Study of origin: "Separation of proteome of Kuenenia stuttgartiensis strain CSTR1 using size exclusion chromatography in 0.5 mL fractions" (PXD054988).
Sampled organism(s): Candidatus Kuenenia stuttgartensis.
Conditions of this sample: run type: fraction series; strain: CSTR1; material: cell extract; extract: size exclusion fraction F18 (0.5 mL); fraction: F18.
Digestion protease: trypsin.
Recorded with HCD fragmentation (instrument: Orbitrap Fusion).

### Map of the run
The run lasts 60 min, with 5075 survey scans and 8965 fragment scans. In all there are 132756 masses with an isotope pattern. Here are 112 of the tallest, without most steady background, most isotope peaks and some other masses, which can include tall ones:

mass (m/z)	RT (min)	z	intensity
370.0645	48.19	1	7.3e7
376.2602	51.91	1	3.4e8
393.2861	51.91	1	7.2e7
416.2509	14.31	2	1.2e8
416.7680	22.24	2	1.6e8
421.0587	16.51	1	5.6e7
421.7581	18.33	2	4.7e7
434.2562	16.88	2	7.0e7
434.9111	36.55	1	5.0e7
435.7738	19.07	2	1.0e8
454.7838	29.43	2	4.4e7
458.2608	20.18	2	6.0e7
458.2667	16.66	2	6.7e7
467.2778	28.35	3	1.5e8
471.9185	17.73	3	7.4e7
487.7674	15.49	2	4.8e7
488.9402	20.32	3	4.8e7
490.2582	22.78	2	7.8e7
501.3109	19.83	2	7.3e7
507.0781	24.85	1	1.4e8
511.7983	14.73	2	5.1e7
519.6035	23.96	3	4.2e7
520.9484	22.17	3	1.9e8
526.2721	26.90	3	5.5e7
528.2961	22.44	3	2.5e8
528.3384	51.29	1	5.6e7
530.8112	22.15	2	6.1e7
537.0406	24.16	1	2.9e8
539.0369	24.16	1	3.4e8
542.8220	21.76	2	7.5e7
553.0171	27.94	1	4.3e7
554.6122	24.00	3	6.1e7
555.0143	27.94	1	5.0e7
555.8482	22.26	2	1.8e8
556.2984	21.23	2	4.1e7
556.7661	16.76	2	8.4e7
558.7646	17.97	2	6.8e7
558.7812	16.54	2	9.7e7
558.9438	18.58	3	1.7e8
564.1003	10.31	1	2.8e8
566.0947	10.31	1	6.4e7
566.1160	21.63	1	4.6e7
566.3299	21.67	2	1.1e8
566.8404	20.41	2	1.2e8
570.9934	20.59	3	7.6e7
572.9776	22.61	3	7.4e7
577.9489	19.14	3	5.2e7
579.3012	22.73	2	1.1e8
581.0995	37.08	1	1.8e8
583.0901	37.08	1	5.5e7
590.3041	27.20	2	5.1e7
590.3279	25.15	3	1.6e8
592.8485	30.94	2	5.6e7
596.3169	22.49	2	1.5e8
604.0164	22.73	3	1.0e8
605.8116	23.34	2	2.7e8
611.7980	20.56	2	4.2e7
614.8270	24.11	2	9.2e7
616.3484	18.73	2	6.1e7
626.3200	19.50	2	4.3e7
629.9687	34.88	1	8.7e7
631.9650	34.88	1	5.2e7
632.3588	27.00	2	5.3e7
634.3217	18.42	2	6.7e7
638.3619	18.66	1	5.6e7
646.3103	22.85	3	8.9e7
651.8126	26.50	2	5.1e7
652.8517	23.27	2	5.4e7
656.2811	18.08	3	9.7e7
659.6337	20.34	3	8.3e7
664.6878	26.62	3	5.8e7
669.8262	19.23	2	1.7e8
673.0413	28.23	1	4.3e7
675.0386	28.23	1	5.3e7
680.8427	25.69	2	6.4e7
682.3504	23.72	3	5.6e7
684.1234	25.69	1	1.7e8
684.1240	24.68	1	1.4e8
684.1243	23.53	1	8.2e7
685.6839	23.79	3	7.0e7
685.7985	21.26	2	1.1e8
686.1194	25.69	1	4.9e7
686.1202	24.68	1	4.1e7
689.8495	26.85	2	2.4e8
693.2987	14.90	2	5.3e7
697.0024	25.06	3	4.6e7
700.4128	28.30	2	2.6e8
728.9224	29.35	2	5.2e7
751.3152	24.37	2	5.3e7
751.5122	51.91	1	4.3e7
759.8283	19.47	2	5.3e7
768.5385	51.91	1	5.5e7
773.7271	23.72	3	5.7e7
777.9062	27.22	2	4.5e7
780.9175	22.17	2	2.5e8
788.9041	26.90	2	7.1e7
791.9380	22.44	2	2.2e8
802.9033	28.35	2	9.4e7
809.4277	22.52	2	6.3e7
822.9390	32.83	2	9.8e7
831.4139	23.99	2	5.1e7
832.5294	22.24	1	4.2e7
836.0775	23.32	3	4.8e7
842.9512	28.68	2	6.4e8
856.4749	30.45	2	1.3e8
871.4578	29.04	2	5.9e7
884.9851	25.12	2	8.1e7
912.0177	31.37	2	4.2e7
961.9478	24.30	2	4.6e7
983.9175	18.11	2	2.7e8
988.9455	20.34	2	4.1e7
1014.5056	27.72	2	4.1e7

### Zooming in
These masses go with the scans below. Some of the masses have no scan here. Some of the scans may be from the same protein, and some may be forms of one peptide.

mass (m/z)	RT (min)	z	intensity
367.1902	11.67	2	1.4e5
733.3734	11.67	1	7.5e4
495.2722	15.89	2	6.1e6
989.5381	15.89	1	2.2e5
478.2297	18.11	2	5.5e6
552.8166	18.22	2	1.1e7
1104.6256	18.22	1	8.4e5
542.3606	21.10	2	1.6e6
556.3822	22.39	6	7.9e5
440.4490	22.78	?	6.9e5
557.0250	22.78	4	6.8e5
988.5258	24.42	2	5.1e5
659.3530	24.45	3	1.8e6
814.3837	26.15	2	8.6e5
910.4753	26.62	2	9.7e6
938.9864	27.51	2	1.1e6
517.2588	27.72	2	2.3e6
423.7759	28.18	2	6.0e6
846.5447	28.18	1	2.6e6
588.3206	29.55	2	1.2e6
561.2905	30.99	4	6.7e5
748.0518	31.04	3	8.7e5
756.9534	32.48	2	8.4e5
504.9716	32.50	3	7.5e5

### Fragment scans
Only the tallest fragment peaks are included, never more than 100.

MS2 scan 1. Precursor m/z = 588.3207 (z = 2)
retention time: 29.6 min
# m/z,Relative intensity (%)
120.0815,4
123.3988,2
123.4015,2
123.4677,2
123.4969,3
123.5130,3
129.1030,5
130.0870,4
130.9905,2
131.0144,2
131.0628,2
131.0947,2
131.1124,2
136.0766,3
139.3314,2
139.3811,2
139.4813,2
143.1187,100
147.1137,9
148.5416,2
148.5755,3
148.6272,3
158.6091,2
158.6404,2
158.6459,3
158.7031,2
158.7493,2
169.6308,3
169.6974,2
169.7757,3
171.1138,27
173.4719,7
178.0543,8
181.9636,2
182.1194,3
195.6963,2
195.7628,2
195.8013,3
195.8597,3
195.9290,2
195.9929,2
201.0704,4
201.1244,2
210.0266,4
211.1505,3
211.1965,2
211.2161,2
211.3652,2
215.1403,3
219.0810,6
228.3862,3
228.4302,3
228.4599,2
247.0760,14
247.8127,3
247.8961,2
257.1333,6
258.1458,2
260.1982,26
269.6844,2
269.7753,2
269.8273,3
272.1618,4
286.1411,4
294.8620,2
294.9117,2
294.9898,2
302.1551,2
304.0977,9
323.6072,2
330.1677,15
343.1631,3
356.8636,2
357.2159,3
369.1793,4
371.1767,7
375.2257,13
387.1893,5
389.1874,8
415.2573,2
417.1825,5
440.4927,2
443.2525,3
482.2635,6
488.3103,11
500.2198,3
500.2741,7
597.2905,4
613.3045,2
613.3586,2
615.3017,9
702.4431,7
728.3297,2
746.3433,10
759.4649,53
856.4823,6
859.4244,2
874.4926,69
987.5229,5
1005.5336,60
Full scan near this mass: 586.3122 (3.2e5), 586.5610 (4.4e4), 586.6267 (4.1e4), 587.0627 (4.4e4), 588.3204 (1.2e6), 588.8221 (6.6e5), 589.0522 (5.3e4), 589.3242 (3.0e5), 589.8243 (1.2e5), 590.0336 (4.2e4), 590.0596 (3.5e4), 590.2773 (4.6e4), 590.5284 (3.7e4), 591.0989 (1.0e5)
Peptide candidates:
* GIMDGITLDIK (prob. 99%)
From: Chemotaxis phosphatase CheX-like domain-containing protein (kustc1239, Q1PXM4, Kuenenia stuttgartiensis)
Matched peaks: 129.10 y1-H2O; 130.09 y1-NH3; 143.12 a2; 147.11 y1; 171.11 b2; 215.14 int(IT); 219.08 int(MD-CO); 247.08 int(MD); 260.20 y2; 272.16 int(GIT); 286.14 int(DGI); 302.16 b3; 304.10 int(MDG); 330.17 int(TLD); 357.22 y3-H2O; 375.23 y3; 387.19 int(DGIT); 389.19 a4; 417.18 b4; 443.25 int(ITLD); 488.31 y4; 702.44 y6; 759.46 y7; 856.48 y8-H2O; 874.49 y8; 987.52 y9-H2O; 1005.53 y9

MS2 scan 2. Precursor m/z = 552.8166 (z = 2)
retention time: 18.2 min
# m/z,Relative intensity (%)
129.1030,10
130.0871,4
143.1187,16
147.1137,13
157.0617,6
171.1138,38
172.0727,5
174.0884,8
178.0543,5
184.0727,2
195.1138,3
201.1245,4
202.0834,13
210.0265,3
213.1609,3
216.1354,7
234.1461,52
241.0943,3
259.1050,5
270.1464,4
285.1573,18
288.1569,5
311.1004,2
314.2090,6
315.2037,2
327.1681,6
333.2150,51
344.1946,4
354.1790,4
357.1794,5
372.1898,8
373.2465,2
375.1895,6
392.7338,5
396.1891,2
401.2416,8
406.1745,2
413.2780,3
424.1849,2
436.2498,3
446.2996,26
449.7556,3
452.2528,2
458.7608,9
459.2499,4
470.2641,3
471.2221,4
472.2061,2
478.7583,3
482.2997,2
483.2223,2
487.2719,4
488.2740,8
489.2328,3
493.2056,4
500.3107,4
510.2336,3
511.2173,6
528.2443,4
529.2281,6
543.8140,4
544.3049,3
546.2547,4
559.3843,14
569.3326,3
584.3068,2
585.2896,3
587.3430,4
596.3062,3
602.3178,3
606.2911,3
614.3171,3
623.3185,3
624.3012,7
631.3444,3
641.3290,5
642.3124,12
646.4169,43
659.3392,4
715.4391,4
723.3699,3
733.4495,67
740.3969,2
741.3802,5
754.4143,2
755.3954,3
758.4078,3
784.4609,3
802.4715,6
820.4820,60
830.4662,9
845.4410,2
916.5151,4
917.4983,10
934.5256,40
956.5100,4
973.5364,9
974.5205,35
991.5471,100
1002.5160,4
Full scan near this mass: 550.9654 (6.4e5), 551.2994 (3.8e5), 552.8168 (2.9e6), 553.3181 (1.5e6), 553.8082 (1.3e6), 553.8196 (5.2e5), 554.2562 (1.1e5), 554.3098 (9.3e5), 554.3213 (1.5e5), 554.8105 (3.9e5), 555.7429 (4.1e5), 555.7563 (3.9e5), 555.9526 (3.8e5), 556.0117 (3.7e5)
Peptide candidates:
* LGNSSSLIVSK (prob. 99%)
From: 3-oxoacyl-(Acyl-carrier-protein) synthase, KASII (KsCSTR_20960, A0A6G7GPN6, Kuenenia stuttgartiensis)
Matched peaks: 129.10 y1-H2O; 130.09 y1-NH3; 143.12 a2; 147.11 y1; 171.11 b2; 172.07 int(GN); 174.09 int(NS-CO); 184.07 int(NS-H2O); 201.12 int(SL); 202.08 int(NS); 213.16 int(IV); 216.14 y2-H2O; 234.15 y2; 241.09 int(GNS-H2O); 259.11 int(GNS); 270.15 int(SSL-H2O); 285.16 b3; 288.16 int(SSL); 314.21 int(SLI); 315.20 y3-H2O; 333.22 y3; 344.19 a4; 354.18 b4-H2O; 372.19 b4; 375.19 int(SSSL); 401.24 int(SSLI); 413.28 int(SLIV); 446.30 y4; 458.76 y9-H2O^2; 459.25 y9-NH3^2; 487.27 y10-H2O^2; 528.24 b6-H2O; 529.23 b6-NH3; 543.81 parent-H2O^2; 544.30 parent-NH3^2; 546.25 b6; 559.38 y5; 631.34 a7; 641.33 b7-H2O; 642.31 b7-NH3; 646.42 y6; 659.34 b7; 715.44 y7-H2O; 733.45 y7; 754.41 b8-H2O; 755.40 b8-NH3; 802.47 y8-H2O; 820.48 y8; 916.52 y9-H2O; 917.50 y9-NH3; 934.53 y9; 973.54 y10-H2O; 974.52 y10-NH3; 991.55 y10

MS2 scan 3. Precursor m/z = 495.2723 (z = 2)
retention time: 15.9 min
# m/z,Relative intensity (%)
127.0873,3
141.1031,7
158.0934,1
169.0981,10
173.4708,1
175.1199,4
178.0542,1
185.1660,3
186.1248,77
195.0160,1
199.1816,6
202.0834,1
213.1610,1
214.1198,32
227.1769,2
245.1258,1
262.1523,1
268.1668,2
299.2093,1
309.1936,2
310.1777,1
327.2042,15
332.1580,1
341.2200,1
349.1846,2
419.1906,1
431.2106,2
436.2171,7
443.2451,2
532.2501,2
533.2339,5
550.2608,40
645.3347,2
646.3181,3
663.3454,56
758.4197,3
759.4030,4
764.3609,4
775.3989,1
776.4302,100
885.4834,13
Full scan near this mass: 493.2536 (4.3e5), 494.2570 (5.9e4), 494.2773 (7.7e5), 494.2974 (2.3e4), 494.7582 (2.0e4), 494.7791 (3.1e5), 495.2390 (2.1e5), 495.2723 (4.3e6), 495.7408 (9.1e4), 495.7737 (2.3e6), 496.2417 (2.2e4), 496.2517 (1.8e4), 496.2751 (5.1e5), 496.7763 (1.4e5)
Peptide candidates:
* NVLINSSSR (prob. 99%)
From: 3-oxoacyl-(Acyl-carrier-protein) synthase, KASII (KsCSTR_20960, A0A6G7GPN6, Kuenenia stuttgartiensis)
Matched peaks: 158.09 y1-NH3; 175.12 y1; 185.17 int(VL-CO); 186.12 a2; 199.18 int(LI-CO); 202.08 int(NS); 213.16 int(VL); 214.12 b2; 227.18 int(LI); 245.13 y2-NH3; 262.15 y2; 299.21 a3; 309.19 b3-H2O; 310.18 b3-NH3; 327.20 b3; 332.16 y3-NH3; 341.22 int(LIN); 349.18 y3; 419.19 y4-NH3; 436.22 y4; 532.25 y5-H2O; 533.23 y5-NH3; 550.26 y5; 645.33 y6-H2O; 646.32 y6-NH3; 663.35 y6; 758.42 y7-H2O; 759.40 y7-NH3; 776.43 y7

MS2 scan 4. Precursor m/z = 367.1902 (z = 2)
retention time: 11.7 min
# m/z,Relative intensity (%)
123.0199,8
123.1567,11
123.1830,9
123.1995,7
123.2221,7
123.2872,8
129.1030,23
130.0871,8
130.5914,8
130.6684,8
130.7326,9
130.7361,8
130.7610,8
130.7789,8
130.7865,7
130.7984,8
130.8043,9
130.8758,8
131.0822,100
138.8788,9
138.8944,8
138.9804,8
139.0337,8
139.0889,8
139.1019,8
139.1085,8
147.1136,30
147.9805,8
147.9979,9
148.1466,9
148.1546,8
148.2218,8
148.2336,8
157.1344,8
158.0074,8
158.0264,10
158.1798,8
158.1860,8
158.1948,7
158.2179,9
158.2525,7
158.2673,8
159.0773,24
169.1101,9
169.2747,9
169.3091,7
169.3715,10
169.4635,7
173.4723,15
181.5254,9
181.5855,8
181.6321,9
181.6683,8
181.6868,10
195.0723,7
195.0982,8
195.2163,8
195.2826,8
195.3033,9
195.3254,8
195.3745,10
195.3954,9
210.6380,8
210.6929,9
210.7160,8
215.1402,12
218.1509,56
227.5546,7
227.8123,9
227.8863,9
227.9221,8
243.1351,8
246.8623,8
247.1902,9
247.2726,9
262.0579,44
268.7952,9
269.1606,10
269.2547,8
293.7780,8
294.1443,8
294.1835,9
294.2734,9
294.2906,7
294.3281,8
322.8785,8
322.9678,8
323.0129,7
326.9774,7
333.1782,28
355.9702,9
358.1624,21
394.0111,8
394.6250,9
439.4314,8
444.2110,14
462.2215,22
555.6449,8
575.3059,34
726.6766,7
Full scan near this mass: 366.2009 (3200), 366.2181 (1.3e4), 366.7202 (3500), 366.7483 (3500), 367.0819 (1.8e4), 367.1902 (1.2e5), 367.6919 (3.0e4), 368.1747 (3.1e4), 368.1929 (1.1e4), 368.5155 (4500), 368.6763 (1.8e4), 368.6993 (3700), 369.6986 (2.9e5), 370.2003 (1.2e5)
Peptide candidates:
* SALEDAK (prob. 90%)
From: 3-oxoacyl-(Acyl-carrier-protein) synthase, KASII (KsCSTR_20960, A0A6G7GPN6, Kuenenia stuttgartiensis)
Matched peaks: 129.10 y1-H2O; 130.09 y1-NH3; 131.08 a2; 147.11 y1; 159.08 b2; 218.15 y2; 333.18 y3; 358.16 int(LED); 444.21 y4-H2O; 462.22 y4; 575.31 y5

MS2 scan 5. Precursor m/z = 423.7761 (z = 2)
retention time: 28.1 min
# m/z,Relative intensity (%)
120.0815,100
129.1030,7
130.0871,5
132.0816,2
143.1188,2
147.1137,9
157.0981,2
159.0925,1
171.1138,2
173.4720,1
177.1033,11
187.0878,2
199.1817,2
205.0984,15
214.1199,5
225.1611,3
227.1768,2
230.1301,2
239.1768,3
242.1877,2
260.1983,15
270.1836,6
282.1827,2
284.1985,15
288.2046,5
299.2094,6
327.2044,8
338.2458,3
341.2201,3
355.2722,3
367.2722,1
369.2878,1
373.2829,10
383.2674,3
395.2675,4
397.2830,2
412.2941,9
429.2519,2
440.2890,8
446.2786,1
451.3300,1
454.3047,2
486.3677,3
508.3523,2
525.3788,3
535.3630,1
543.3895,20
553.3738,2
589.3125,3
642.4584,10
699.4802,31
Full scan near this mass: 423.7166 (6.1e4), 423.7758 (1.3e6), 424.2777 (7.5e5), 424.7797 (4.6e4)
Peptide candidates:
* FGVGLLLK (prob. 99%)
From: Chemotaxis phosphatase CheX-like domain-containing protein (kustc1239, Q1PXM4, Kuenenia stuttgartiensis)
Matched peaks: 120.08 imm. F; 129.10 y1-H2O; 130.09 y1-NH3; 143.12 int(GL-CO); 147.11 y1; 157.10 int(GV); 171.11 int(GL); 177.10 a2; 187.09 b2-H2O; 199.18 int(LL-CO); 205.10 b2; 214.12 int(GVG); 227.18 int(LL); 242.19 y2-H2O; 260.20 y2; 270.18 int(VGL); 284.20 int(GLL); 327.20 int(GVGL); 355.27 y3-H2O; 373.28 y3; 383.27 int(VGLL); 397.28 int(GLLL); 486.37 y4; 543.39 y5; 642.46 y6; 699.48 y7

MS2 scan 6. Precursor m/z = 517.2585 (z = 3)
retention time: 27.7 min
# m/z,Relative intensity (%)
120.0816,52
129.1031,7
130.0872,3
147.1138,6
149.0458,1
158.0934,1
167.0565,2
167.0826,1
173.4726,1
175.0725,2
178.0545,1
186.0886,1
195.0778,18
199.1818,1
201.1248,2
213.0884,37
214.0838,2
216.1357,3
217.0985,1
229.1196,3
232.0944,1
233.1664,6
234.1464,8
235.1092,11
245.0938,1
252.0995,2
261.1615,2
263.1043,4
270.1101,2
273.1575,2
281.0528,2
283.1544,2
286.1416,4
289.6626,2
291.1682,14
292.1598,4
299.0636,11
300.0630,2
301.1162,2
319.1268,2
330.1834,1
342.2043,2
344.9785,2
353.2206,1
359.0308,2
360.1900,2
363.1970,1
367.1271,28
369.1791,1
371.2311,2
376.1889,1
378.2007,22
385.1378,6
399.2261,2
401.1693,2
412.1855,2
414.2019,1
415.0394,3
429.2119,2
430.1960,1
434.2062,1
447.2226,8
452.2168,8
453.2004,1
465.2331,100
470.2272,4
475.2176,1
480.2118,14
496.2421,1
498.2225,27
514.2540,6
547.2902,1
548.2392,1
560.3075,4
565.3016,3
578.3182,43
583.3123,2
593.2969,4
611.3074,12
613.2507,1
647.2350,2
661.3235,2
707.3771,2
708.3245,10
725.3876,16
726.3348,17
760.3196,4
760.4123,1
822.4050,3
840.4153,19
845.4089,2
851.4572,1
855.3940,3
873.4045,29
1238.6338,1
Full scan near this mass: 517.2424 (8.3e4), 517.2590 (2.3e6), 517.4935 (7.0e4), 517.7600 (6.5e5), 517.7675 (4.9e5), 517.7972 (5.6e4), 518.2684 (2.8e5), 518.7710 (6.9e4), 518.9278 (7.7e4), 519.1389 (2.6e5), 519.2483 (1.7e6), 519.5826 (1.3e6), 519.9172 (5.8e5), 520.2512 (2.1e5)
Peptide candidates: none found

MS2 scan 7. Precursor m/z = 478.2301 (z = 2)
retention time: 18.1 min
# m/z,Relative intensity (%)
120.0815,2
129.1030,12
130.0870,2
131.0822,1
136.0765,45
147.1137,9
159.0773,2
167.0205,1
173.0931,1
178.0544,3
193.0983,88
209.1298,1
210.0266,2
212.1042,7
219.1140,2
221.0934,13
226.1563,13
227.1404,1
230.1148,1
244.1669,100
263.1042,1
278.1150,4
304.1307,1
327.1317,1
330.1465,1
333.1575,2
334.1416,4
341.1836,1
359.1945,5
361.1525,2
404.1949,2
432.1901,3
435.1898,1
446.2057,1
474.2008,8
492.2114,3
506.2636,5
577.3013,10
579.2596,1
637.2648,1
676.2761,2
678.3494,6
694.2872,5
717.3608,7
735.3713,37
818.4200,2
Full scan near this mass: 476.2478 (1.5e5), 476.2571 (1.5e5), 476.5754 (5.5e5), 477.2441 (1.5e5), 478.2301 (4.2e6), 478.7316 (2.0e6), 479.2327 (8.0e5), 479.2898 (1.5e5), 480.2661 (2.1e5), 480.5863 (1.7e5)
Peptide candidates:
* GYGTAFDPK (prob. 99%)
From: 3-oxoacyl-(Acyl-carrier-protein) synthase, KASII (KsCSTR_20960, A0A6G7GPN6, Kuenenia stuttgartiensis)
Matched peaks: 120.08 imm. F; 129.10 y1-H2O; 130.09 y1-NH3; 131.08 int(GT-CO); 136.08 imm. Y; 147.11 y1; 159.08 int(GT); 173.09 int(TA); 193.10 a2; 212.10 int(GTA-H2O); 219.11 int(AF); 221.09 b2; 226.16 y2-H2O; 227.14 y2-NH3; 230.11 int(GTA); 244.17 y2; 263.10 int(FD); 278.12 b3; 334.14 int(AFD); 341.18 y3-H2O; 359.19 y3; 361.15 b4-H2O; 432.19 b5-H2O; 435.19 int(TAFD); 506.26 y4; 577.30 y5; 579.26 b6-H2O; 678.35 y6; 694.29 b7-H2O; 717.36 y7-H2O; 735.37 y7

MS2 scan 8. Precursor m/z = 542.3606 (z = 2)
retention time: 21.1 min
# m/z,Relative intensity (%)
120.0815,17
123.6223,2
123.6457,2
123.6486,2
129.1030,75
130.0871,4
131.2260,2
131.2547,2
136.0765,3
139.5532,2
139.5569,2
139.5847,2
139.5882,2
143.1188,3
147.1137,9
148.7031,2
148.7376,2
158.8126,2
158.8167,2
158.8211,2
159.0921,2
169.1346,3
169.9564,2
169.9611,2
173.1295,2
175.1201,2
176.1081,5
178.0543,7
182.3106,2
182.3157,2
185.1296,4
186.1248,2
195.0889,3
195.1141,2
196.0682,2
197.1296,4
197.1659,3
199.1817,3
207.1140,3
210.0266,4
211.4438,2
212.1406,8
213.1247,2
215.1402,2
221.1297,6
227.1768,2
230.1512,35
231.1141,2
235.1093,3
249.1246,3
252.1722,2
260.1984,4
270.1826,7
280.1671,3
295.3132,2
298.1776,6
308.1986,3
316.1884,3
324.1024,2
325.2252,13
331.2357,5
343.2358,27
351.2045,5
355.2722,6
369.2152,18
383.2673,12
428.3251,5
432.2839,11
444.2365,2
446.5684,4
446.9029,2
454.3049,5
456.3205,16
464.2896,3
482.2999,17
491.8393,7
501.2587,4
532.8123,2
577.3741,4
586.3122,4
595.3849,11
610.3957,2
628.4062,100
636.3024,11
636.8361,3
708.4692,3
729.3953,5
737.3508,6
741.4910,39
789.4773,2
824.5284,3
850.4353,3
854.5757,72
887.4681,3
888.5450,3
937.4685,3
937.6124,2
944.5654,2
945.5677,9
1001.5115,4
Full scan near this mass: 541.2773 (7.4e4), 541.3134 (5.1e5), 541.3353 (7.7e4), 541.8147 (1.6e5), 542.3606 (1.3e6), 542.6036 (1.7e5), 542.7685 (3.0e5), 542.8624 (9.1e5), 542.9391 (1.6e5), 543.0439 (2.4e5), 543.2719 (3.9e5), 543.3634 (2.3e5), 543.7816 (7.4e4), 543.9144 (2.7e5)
Peptide candidates:
* TKLIPVTAIK (prob. 99%)
From: 3-oxoacyl-(Acyl-carrier-protein) synthase, KASII (KsCSTR_20960, A0A6G7GPN6, Kuenenia stuttgartiensis)
Matched peaks: 129.10 y1-H2O; 130.09 y1-NH3; 147.11 y1; 169.13 int(PV-CO); 185.13 int(AI); 197.13 int(PV); 199.18 int(LI-CO); 212.14 b2-H2O; 213.12 b2-NH3; 227.18 int(LI); 230.15 b2; 260.20 y2; 280.17 int(PVT-H2O); 298.18 int(PVT); 325.23 b3-H2O; 331.24 y3; 343.24 b3; 355.27 int(KLI); 369.22 int(PVTA); 428.33 a4; 432.28 y4; 456.32 b4; 482.30 int(PVTAI); 491.84 y9^2; 610.40 y6-H2O; 628.41 y6; 741.49 y7; 824.53 b8; 854.58 y8; 937.61 b9

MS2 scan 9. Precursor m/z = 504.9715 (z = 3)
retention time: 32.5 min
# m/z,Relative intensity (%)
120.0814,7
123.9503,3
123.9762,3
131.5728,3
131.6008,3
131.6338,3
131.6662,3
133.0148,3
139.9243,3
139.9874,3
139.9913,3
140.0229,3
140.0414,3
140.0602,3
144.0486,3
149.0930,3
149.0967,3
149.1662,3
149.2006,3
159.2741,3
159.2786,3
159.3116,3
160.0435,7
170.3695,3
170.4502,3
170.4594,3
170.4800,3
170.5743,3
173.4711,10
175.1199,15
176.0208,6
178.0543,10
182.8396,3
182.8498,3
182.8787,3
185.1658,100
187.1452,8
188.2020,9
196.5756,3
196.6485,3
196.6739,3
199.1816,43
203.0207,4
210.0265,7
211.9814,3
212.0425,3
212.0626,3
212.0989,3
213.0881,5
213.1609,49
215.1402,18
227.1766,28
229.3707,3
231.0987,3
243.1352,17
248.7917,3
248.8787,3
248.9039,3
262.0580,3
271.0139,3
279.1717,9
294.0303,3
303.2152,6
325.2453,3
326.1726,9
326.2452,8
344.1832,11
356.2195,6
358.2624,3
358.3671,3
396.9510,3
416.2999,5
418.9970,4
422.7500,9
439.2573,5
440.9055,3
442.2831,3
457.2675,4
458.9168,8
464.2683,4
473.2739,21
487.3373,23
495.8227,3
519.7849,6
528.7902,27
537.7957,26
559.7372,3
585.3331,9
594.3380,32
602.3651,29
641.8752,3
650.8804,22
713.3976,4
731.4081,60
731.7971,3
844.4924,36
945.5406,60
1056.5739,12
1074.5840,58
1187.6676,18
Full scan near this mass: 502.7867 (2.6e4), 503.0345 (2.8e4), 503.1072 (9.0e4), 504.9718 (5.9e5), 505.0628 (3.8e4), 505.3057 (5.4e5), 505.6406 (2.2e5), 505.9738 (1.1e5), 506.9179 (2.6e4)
Peptide candidates:
* LVILETLEDALKR (prob. 99%)
From: 3-oxoacyl-(Acyl-carrier-protein) synthase, KASII (KsCSTR_20960, A0A6G7GPN6, Kuenenia stuttgartiensis)
Matched peaks: 175.12 y1; 185.17 a2; 187.15 int(TL-CO); 199.18 int(IL-CO); 213.09 int(ET-H2O); 213.16 b2; 215.14 int(TL); 227.18 int(IL); 231.10 int(ET); 243.14 int(LE); 303.22 y2; 326.17 int(LET-H2O); 326.25 b3; 344.18 int(LET); 356.22 int(ILE); 416.30 y3; 422.75 y7^2; 457.27 int(ILET); 464.27 y8-H2O^2; 473.27 y8^2; 487.34 y4; 528.79 y9-H2O^2; 537.80 y9^2; 585.33 y5-NH3; 594.34 y10^2; 602.37 y5; 641.88 y11-H2O^2; 650.88 y11^2; 713.40 y6-H2O; 731.41 y6; 844.49 y7; 945.54 y8; 1056.57 y9-H2O; 1074.58 y9; 1187.67 y10

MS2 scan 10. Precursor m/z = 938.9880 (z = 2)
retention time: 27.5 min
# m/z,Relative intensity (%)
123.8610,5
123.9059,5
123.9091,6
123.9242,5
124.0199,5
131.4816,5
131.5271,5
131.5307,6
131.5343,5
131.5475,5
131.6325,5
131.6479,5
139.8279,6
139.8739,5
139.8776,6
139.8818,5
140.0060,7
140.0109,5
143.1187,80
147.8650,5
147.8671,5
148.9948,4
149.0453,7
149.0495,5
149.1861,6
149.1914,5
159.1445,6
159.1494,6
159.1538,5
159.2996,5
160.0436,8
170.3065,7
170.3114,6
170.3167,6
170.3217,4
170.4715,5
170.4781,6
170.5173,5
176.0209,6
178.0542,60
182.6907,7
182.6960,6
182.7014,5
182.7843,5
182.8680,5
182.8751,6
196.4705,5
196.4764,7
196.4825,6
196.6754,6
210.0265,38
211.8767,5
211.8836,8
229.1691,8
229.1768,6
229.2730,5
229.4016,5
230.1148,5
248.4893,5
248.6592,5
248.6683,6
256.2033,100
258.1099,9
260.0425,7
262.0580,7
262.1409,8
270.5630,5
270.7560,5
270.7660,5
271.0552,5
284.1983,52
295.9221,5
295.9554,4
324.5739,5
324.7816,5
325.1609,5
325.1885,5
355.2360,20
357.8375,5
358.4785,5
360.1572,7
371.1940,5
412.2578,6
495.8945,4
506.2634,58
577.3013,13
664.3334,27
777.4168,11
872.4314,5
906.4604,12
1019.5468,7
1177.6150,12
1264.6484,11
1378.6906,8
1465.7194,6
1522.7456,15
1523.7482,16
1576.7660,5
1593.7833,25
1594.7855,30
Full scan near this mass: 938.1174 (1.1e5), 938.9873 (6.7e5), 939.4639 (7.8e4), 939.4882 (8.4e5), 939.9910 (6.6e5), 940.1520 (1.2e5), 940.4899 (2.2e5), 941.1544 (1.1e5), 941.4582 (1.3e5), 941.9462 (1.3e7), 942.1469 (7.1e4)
Peptide candidates:
* (+57.02)-ILAGSNSGTLEISAPFDK (prob. 65%)
* none of these (prob. 35%)
From: 3-oxoacyl-(Acyl-carrier-protein) synthase, KASII (KsCSTR_20960, A0A6G7GPN6, Kuenenia stuttgartiensis), if the peptide is right
Matched peaks: 143.12 a1; 256.20 a2; 262.14 y2; 284.20 b2; 355.24 b3; 360.16 int(PFD); 412.26 b4; 506.26 y4; 577.30 y5; 664.33 y6; 777.42 y7; 906.46 y8; 1019.55 y9; 1177.62 y11; 1264.65 y12; 1378.69 y13; 1465.72 y14; 1522.75 y15; 1523.75 y15 iso1; 1576.77 y16-NH3; 1593.78 y16; 1594.79 y16 iso1

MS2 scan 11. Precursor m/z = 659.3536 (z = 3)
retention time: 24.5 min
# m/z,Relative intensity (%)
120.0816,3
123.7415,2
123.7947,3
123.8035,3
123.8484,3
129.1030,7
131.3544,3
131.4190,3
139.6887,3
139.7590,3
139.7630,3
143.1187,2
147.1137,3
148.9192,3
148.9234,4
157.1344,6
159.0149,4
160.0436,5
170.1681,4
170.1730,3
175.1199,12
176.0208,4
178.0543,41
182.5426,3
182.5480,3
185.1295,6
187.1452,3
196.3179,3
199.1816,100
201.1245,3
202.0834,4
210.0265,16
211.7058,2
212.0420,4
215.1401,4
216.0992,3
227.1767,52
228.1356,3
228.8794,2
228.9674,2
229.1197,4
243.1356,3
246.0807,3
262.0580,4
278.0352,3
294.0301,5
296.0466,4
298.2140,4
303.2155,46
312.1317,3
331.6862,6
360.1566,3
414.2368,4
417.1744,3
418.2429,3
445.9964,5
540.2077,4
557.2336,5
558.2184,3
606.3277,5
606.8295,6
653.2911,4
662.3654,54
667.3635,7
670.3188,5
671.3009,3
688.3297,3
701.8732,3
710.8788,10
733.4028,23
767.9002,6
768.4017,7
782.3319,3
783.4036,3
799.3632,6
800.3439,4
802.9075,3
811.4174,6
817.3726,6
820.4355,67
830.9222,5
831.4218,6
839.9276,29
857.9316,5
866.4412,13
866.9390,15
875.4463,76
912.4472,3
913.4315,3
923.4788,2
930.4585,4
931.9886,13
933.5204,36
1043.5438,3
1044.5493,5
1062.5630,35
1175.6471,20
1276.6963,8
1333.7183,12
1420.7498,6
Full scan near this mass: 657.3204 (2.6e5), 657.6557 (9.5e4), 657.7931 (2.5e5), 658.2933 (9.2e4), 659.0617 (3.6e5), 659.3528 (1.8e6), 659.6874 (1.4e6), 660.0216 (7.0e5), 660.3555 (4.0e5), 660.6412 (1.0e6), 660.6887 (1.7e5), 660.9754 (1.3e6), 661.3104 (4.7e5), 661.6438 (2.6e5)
Peptide candidates:
* ILAGSNSGTLEISAPFDKR (prob. 99%)
From: 3-oxoacyl-(Acyl-carrier-protein) synthase, KASII (KsCSTR_20960, A0A6G7GPN6, Kuenenia stuttgartiensis)
Matched peaks: 120.08 imm. F; 157.13 int(LA-CO); 175.12 y1; 185.13 int(LA); 187.15 int(TL-CO); 199.18 a2; 201.12 int(IS); 202.08 int(SN); 215.14 int(TL); 216.10 int(AGS); 227.18 b2; 243.14 int(LE); 298.21 b3; 303.22 y2; 331.69 y5^2; 360.16 int(PFD); 418.24 y3; 662.37 y5; 667.36 y12^2; 701.87 y13-H2O^2; 710.88 y13^2; 733.40 y6; 767.90 y14^2; 768.40 y14^2 iso1; 783.40 b9-H2O; 802.91 y15-NH3^2; 811.42 y15^2; 820.44 y7; 830.92 y16-H2O^2; 831.42 y16-NH3^2; 839.93 y16^2; 866.44 y17-H2O^2; 866.94 y17-NH3^2; 875.45 y17^2; 923.48 y18-NH3^2; 931.99 y18^2; 933.52 y8; 1043.54 b11; 1044.55 y9-H2O; 1062.56 y9; 1175.65 y10; 1276.70 y11; 1333.72 y12; 1420.75 y13

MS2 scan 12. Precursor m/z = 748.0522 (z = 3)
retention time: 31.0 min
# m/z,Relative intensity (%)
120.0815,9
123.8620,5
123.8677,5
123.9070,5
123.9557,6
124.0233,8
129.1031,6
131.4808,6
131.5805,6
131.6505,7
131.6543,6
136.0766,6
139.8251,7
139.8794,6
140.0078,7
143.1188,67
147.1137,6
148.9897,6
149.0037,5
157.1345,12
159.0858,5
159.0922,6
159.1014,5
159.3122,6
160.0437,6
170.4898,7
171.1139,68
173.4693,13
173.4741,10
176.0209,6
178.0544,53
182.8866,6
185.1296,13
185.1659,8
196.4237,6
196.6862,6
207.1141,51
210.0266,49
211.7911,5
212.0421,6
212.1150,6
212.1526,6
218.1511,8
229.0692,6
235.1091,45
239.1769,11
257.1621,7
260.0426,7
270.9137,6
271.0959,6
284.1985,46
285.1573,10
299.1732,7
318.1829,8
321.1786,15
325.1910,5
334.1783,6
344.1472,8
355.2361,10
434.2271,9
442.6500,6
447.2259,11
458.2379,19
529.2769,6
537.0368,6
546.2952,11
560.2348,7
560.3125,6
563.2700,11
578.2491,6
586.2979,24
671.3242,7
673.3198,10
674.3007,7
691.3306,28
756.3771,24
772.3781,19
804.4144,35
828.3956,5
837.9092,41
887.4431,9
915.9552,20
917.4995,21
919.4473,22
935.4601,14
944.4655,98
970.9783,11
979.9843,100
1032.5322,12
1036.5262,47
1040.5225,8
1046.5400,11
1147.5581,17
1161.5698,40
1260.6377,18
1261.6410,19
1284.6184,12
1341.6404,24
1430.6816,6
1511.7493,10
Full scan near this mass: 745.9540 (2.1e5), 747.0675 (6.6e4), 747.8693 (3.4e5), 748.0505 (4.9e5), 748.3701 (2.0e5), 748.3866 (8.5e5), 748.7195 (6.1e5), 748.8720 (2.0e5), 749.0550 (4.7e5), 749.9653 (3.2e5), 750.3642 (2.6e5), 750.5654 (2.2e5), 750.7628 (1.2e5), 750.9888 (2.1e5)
Peptide candidates:
* AVIAGGVYGLGHDIFWGAHSSK (prob. 99%)
From: 3-oxoacyl-(Acyl-carrier-protein) synthase, KASII (KsCSTR_20960, A0A6G7GPN6, Kuenenia stuttgartiensis)
Matched peaks: 120.08 imm. F; 129.10 y1-H2O; 136.08 imm. Y; 143.12 a2; 147.11 y1; 157.13 int(IA-CO); 159.09 imm. W; 171.11 b2; 185.13 int(IA); 284.20 b3; 285.16 int(AGGV); 299.17 int(IAGG); 321.18 y3; 334.18 int(YGL); 355.24 b4; 458.24 y4; 529.28 y5; 586.30 y6; 671.32 y12^2; 756.38 y14^2; 772.38 y7; 837.91 y15^2; 887.44 y16^2; 915.96 y17^2; 919.45 y8; 935.46 y18-H2O^2; 944.47 y18^2; 970.98 y19-H2O^2; 979.98 y19^2; 1032.53 y9; 1036.53 y20^2; 1147.56 y10; 1284.62 y11; 1341.64 y12; 1511.75 y14

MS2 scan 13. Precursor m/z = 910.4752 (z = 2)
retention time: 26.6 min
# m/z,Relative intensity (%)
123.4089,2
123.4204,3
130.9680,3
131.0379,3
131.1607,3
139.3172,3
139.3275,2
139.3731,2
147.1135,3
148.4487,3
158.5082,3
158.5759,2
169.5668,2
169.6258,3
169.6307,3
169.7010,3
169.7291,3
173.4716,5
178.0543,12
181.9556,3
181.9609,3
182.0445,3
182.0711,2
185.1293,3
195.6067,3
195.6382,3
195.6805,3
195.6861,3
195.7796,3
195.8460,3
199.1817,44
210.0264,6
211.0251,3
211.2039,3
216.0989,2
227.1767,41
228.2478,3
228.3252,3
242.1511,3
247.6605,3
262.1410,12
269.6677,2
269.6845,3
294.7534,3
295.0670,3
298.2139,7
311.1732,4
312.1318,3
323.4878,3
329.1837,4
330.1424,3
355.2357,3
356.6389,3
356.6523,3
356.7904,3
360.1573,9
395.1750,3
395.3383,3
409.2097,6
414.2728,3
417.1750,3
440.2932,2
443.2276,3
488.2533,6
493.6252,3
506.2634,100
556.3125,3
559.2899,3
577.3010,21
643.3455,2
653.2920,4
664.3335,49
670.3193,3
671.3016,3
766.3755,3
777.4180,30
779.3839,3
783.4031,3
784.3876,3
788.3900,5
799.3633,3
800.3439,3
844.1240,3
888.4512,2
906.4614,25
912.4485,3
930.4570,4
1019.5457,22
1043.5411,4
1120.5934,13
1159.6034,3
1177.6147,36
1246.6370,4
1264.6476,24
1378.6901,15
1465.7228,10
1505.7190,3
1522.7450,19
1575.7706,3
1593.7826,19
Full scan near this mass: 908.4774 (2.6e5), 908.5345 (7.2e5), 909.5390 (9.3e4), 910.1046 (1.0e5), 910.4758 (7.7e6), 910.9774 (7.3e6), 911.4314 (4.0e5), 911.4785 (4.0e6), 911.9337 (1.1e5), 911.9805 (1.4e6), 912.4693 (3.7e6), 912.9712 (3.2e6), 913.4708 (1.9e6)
Against scan 11, the neutral mass is about 156.10 Da lighter. Recurring here: that scan's b2, b3 and b11. Moved by the same mass: that scan's y2 to 147.11 (y1 here), y3 to 262.14 (y2 here), y5 to 506.26 (y4 here), y6 to 577.30 (y5 here), y7 to 664.33 (y6 here).
Peptide candidates:
* ILAGSNSGTLEISAPFDK (prob. 99%)
From: 3-oxoacyl-(Acyl-carrier-protein) synthase, KASII (KsCSTR_20960, A0A6G7GPN6, Kuenenia stuttgartiensis)
Matched peaks: 147.11 y1; 185.13 int(LA); 199.18 a2; 216.10 int(AGS); 227.18 b2; 242.15 int(LAG); 262.14 y2; 298.21 b3; 329.18 int(LAGS); 330.14 int(AGSN); 355.24 b4; 360.16 int(PFD); 409.21 y3; 488.25 y4-H2O; 506.26 y4; 556.31 b6; 559.29 y5-H2O; 577.30 y5; 643.35 b7; 664.33 y6; 777.42 y7; 783.40 b9-H2O; 784.39 b9-NH3; 788.39 y16-H2O^2; 888.45 y8-H2O; 906.46 y8; 1019.55 y9; 1043.54 b11; 1120.59 y10; 1159.60 y11-H2O; 1177.61 y11; 1246.64 y12-H2O; 1264.65 y12; 1378.69 y13; 1465.72 y14; 1505.72 y15-NH3; 1522.75 y15; 1575.77 y16-H2O; 1593.78 y16

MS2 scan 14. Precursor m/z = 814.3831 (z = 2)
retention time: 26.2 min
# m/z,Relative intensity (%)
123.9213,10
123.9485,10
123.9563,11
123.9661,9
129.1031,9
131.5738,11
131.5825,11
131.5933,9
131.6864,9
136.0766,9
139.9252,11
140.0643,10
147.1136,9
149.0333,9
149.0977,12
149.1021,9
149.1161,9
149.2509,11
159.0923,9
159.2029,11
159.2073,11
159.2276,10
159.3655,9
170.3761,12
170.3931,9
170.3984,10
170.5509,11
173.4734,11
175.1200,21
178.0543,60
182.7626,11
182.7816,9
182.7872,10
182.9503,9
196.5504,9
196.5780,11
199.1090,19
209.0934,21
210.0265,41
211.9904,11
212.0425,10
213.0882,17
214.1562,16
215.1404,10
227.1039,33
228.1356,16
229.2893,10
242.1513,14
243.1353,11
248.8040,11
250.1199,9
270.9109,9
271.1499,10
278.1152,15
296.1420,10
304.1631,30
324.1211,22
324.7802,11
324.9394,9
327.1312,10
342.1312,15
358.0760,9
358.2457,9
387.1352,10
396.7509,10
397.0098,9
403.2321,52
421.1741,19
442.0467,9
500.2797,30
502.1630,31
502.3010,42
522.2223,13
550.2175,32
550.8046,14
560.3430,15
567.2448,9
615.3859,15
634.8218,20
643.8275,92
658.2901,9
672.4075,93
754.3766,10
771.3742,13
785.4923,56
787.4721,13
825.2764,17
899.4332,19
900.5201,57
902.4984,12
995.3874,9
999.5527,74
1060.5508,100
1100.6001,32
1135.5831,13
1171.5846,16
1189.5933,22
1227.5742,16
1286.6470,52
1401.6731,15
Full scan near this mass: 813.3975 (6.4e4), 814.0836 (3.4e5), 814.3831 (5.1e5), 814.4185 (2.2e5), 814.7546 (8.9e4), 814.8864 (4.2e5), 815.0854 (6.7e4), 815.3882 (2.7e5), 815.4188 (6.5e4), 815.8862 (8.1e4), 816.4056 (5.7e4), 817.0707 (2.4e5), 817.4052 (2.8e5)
Peptide candidates:
* EPDPEC(+57.02)DLGLVVER (prob. 99%)
From: 3-oxoacyl-(Acyl-carrier-protein) synthase, KASII (KsCSTR_20960, A0A6G7GPN6, Kuenenia stuttgartiensis)
Matched peaks: 175.12 y1; 199.11 a2; 209.09 b2-H2O; 213.09 int(PD); 227.10 b2; 304.16 y2; 324.12 b3-H2O; 342.13 b3; 387.14 int(PEC(+57.02)); 403.23 y3; 421.17 b4-H2O; 502.16 int(DPEC(+57.02)); 502.30 y4; 550.22 b5-H2O; 615.39 y5; 634.82 y11-H2O^2; 643.83 y11^2; 672.41 y6; 785.49 y7; 825.28 b7-H2O; 900.52 y8; 995.39 b9-H2O; 1060.55 y9; 1171.58 y10-H2O; 1189.59 y10; 1286.65 y11; 1401.67 y12

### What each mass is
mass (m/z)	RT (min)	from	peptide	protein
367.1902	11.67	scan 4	SALEDAK	3-oxoacyl-(Acyl-carrier-protein) synthase, KASII (A0A6G7GPN6)
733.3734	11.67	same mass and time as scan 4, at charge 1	SALEDAK	3-oxoacyl-(Acyl-carrier-protein) synthase, KASII (A0A6G7GPN6)
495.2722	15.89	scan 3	NVLINSSSR	3-oxoacyl-(Acyl-carrier-protein) synthase, KASII (A0A6G7GPN6)
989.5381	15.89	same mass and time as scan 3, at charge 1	NVLINSSSR	3-oxoacyl-(Acyl-carrier-protein) synthase, KASII (A0A6G7GPN6)
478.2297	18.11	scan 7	GYGTAFDPK	3-oxoacyl-(Acyl-carrier-protein) synthase, KASII (A0A6G7GPN6)
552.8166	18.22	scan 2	LGNSSSLIVSK	3-oxoacyl-(Acyl-carrier-protein) synthase, KASII (A0A6G7GPN6)
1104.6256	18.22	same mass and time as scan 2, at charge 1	LGNSSSLIVSK	3-oxoacyl-(Acyl-carrier-protein) synthase, KASII (A0A6G7GPN6)
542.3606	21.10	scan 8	TKLIPVTAIK	3-oxoacyl-(Acyl-carrier-protein) synthase, KASII (A0A6G7GPN6)
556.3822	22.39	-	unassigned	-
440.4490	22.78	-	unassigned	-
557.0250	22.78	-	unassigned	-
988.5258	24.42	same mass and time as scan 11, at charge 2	ILAGSNSGTLEISAPFDKR	3-oxoacyl-(Acyl-carrier-protein) synthase, KASII (A0A6G7GPN6)
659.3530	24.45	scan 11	ILAGSNSGTLEISAPFDKR	3-oxoacyl-(Acyl-carrier-protein) synthase, KASII (A0A6G7GPN6)
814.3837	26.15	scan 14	EPDPEC(+57.02)DLGLVVER	3-oxoacyl-(Acyl-carrier-protein) synthase, KASII (A0A6G7GPN6)
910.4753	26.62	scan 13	ILAGSNSGTLEISAPFDK	3-oxoacyl-(Acyl-carrier-protein) synthase, KASII (A0A6G7GPN6)
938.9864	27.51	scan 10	(+57.02)-ILAGSNSGTLEISAPFDK (uncertain)	3-oxoacyl-(Acyl-carrier-protein) synthase, KASII (A0A6G7GPN6), if the peptide is right
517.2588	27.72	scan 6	unassigned	-
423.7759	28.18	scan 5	FGVGLLLK	Chemotaxis phosphatase CheX-like domain-containing protein (Q1PXM4)
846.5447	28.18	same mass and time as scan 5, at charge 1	FGVGLLLK	Chemotaxis phosphatase CheX-like domain-containing protein (Q1PXM4)
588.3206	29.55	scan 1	GIMDGITLDIK	Chemotaxis phosphatase CheX-like domain-containing protein (Q1PXM4)
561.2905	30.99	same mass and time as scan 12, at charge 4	AVIAGGVYGLGHDIFWGAHSSK	3-oxoacyl-(Acyl-carrier-protein) synthase, KASII (A0A6G7GPN6)
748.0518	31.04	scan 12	AVIAGGVYGLGHDIFWGAHSSK	3-oxoacyl-(Acyl-carrier-protein) synthase, KASII (A0A6G7GPN6)
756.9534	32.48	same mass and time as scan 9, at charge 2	LVILETLEDALKR	3-oxoacyl-(Acyl-carrier-protein) synthase, KASII (A0A6G7GPN6)
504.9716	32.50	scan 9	LVILETLEDALKR	3-oxoacyl-(Acyl-carrier-protein) synthase, KASII (A0A6G7GPN6)

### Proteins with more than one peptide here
- Scans 1 and 5: 2 peptides of Chemotaxis phosphatase CheX-like domain-containing protein (kustc1239, Q1PXM4, Kuenenia stuttgartiensis). These scans cover residues 23-33 and 182-189 of its 192 residues.
- Scans 2, 3, 4, 7, 8, 9, 11, 12, 13 and 14: 10 peptides of 3-oxoacyl-(Acyl-carrier-protein) synthase, KASII (KsCSTR_20960, A0A6G7GPN6, Kuenenia stuttgartiensis). These scans cover residues 185-225, 237-249, 259-267, 285-291, 326-335, 370-383 and 391-410 of its 412 residues. Scan 10 may belong here too.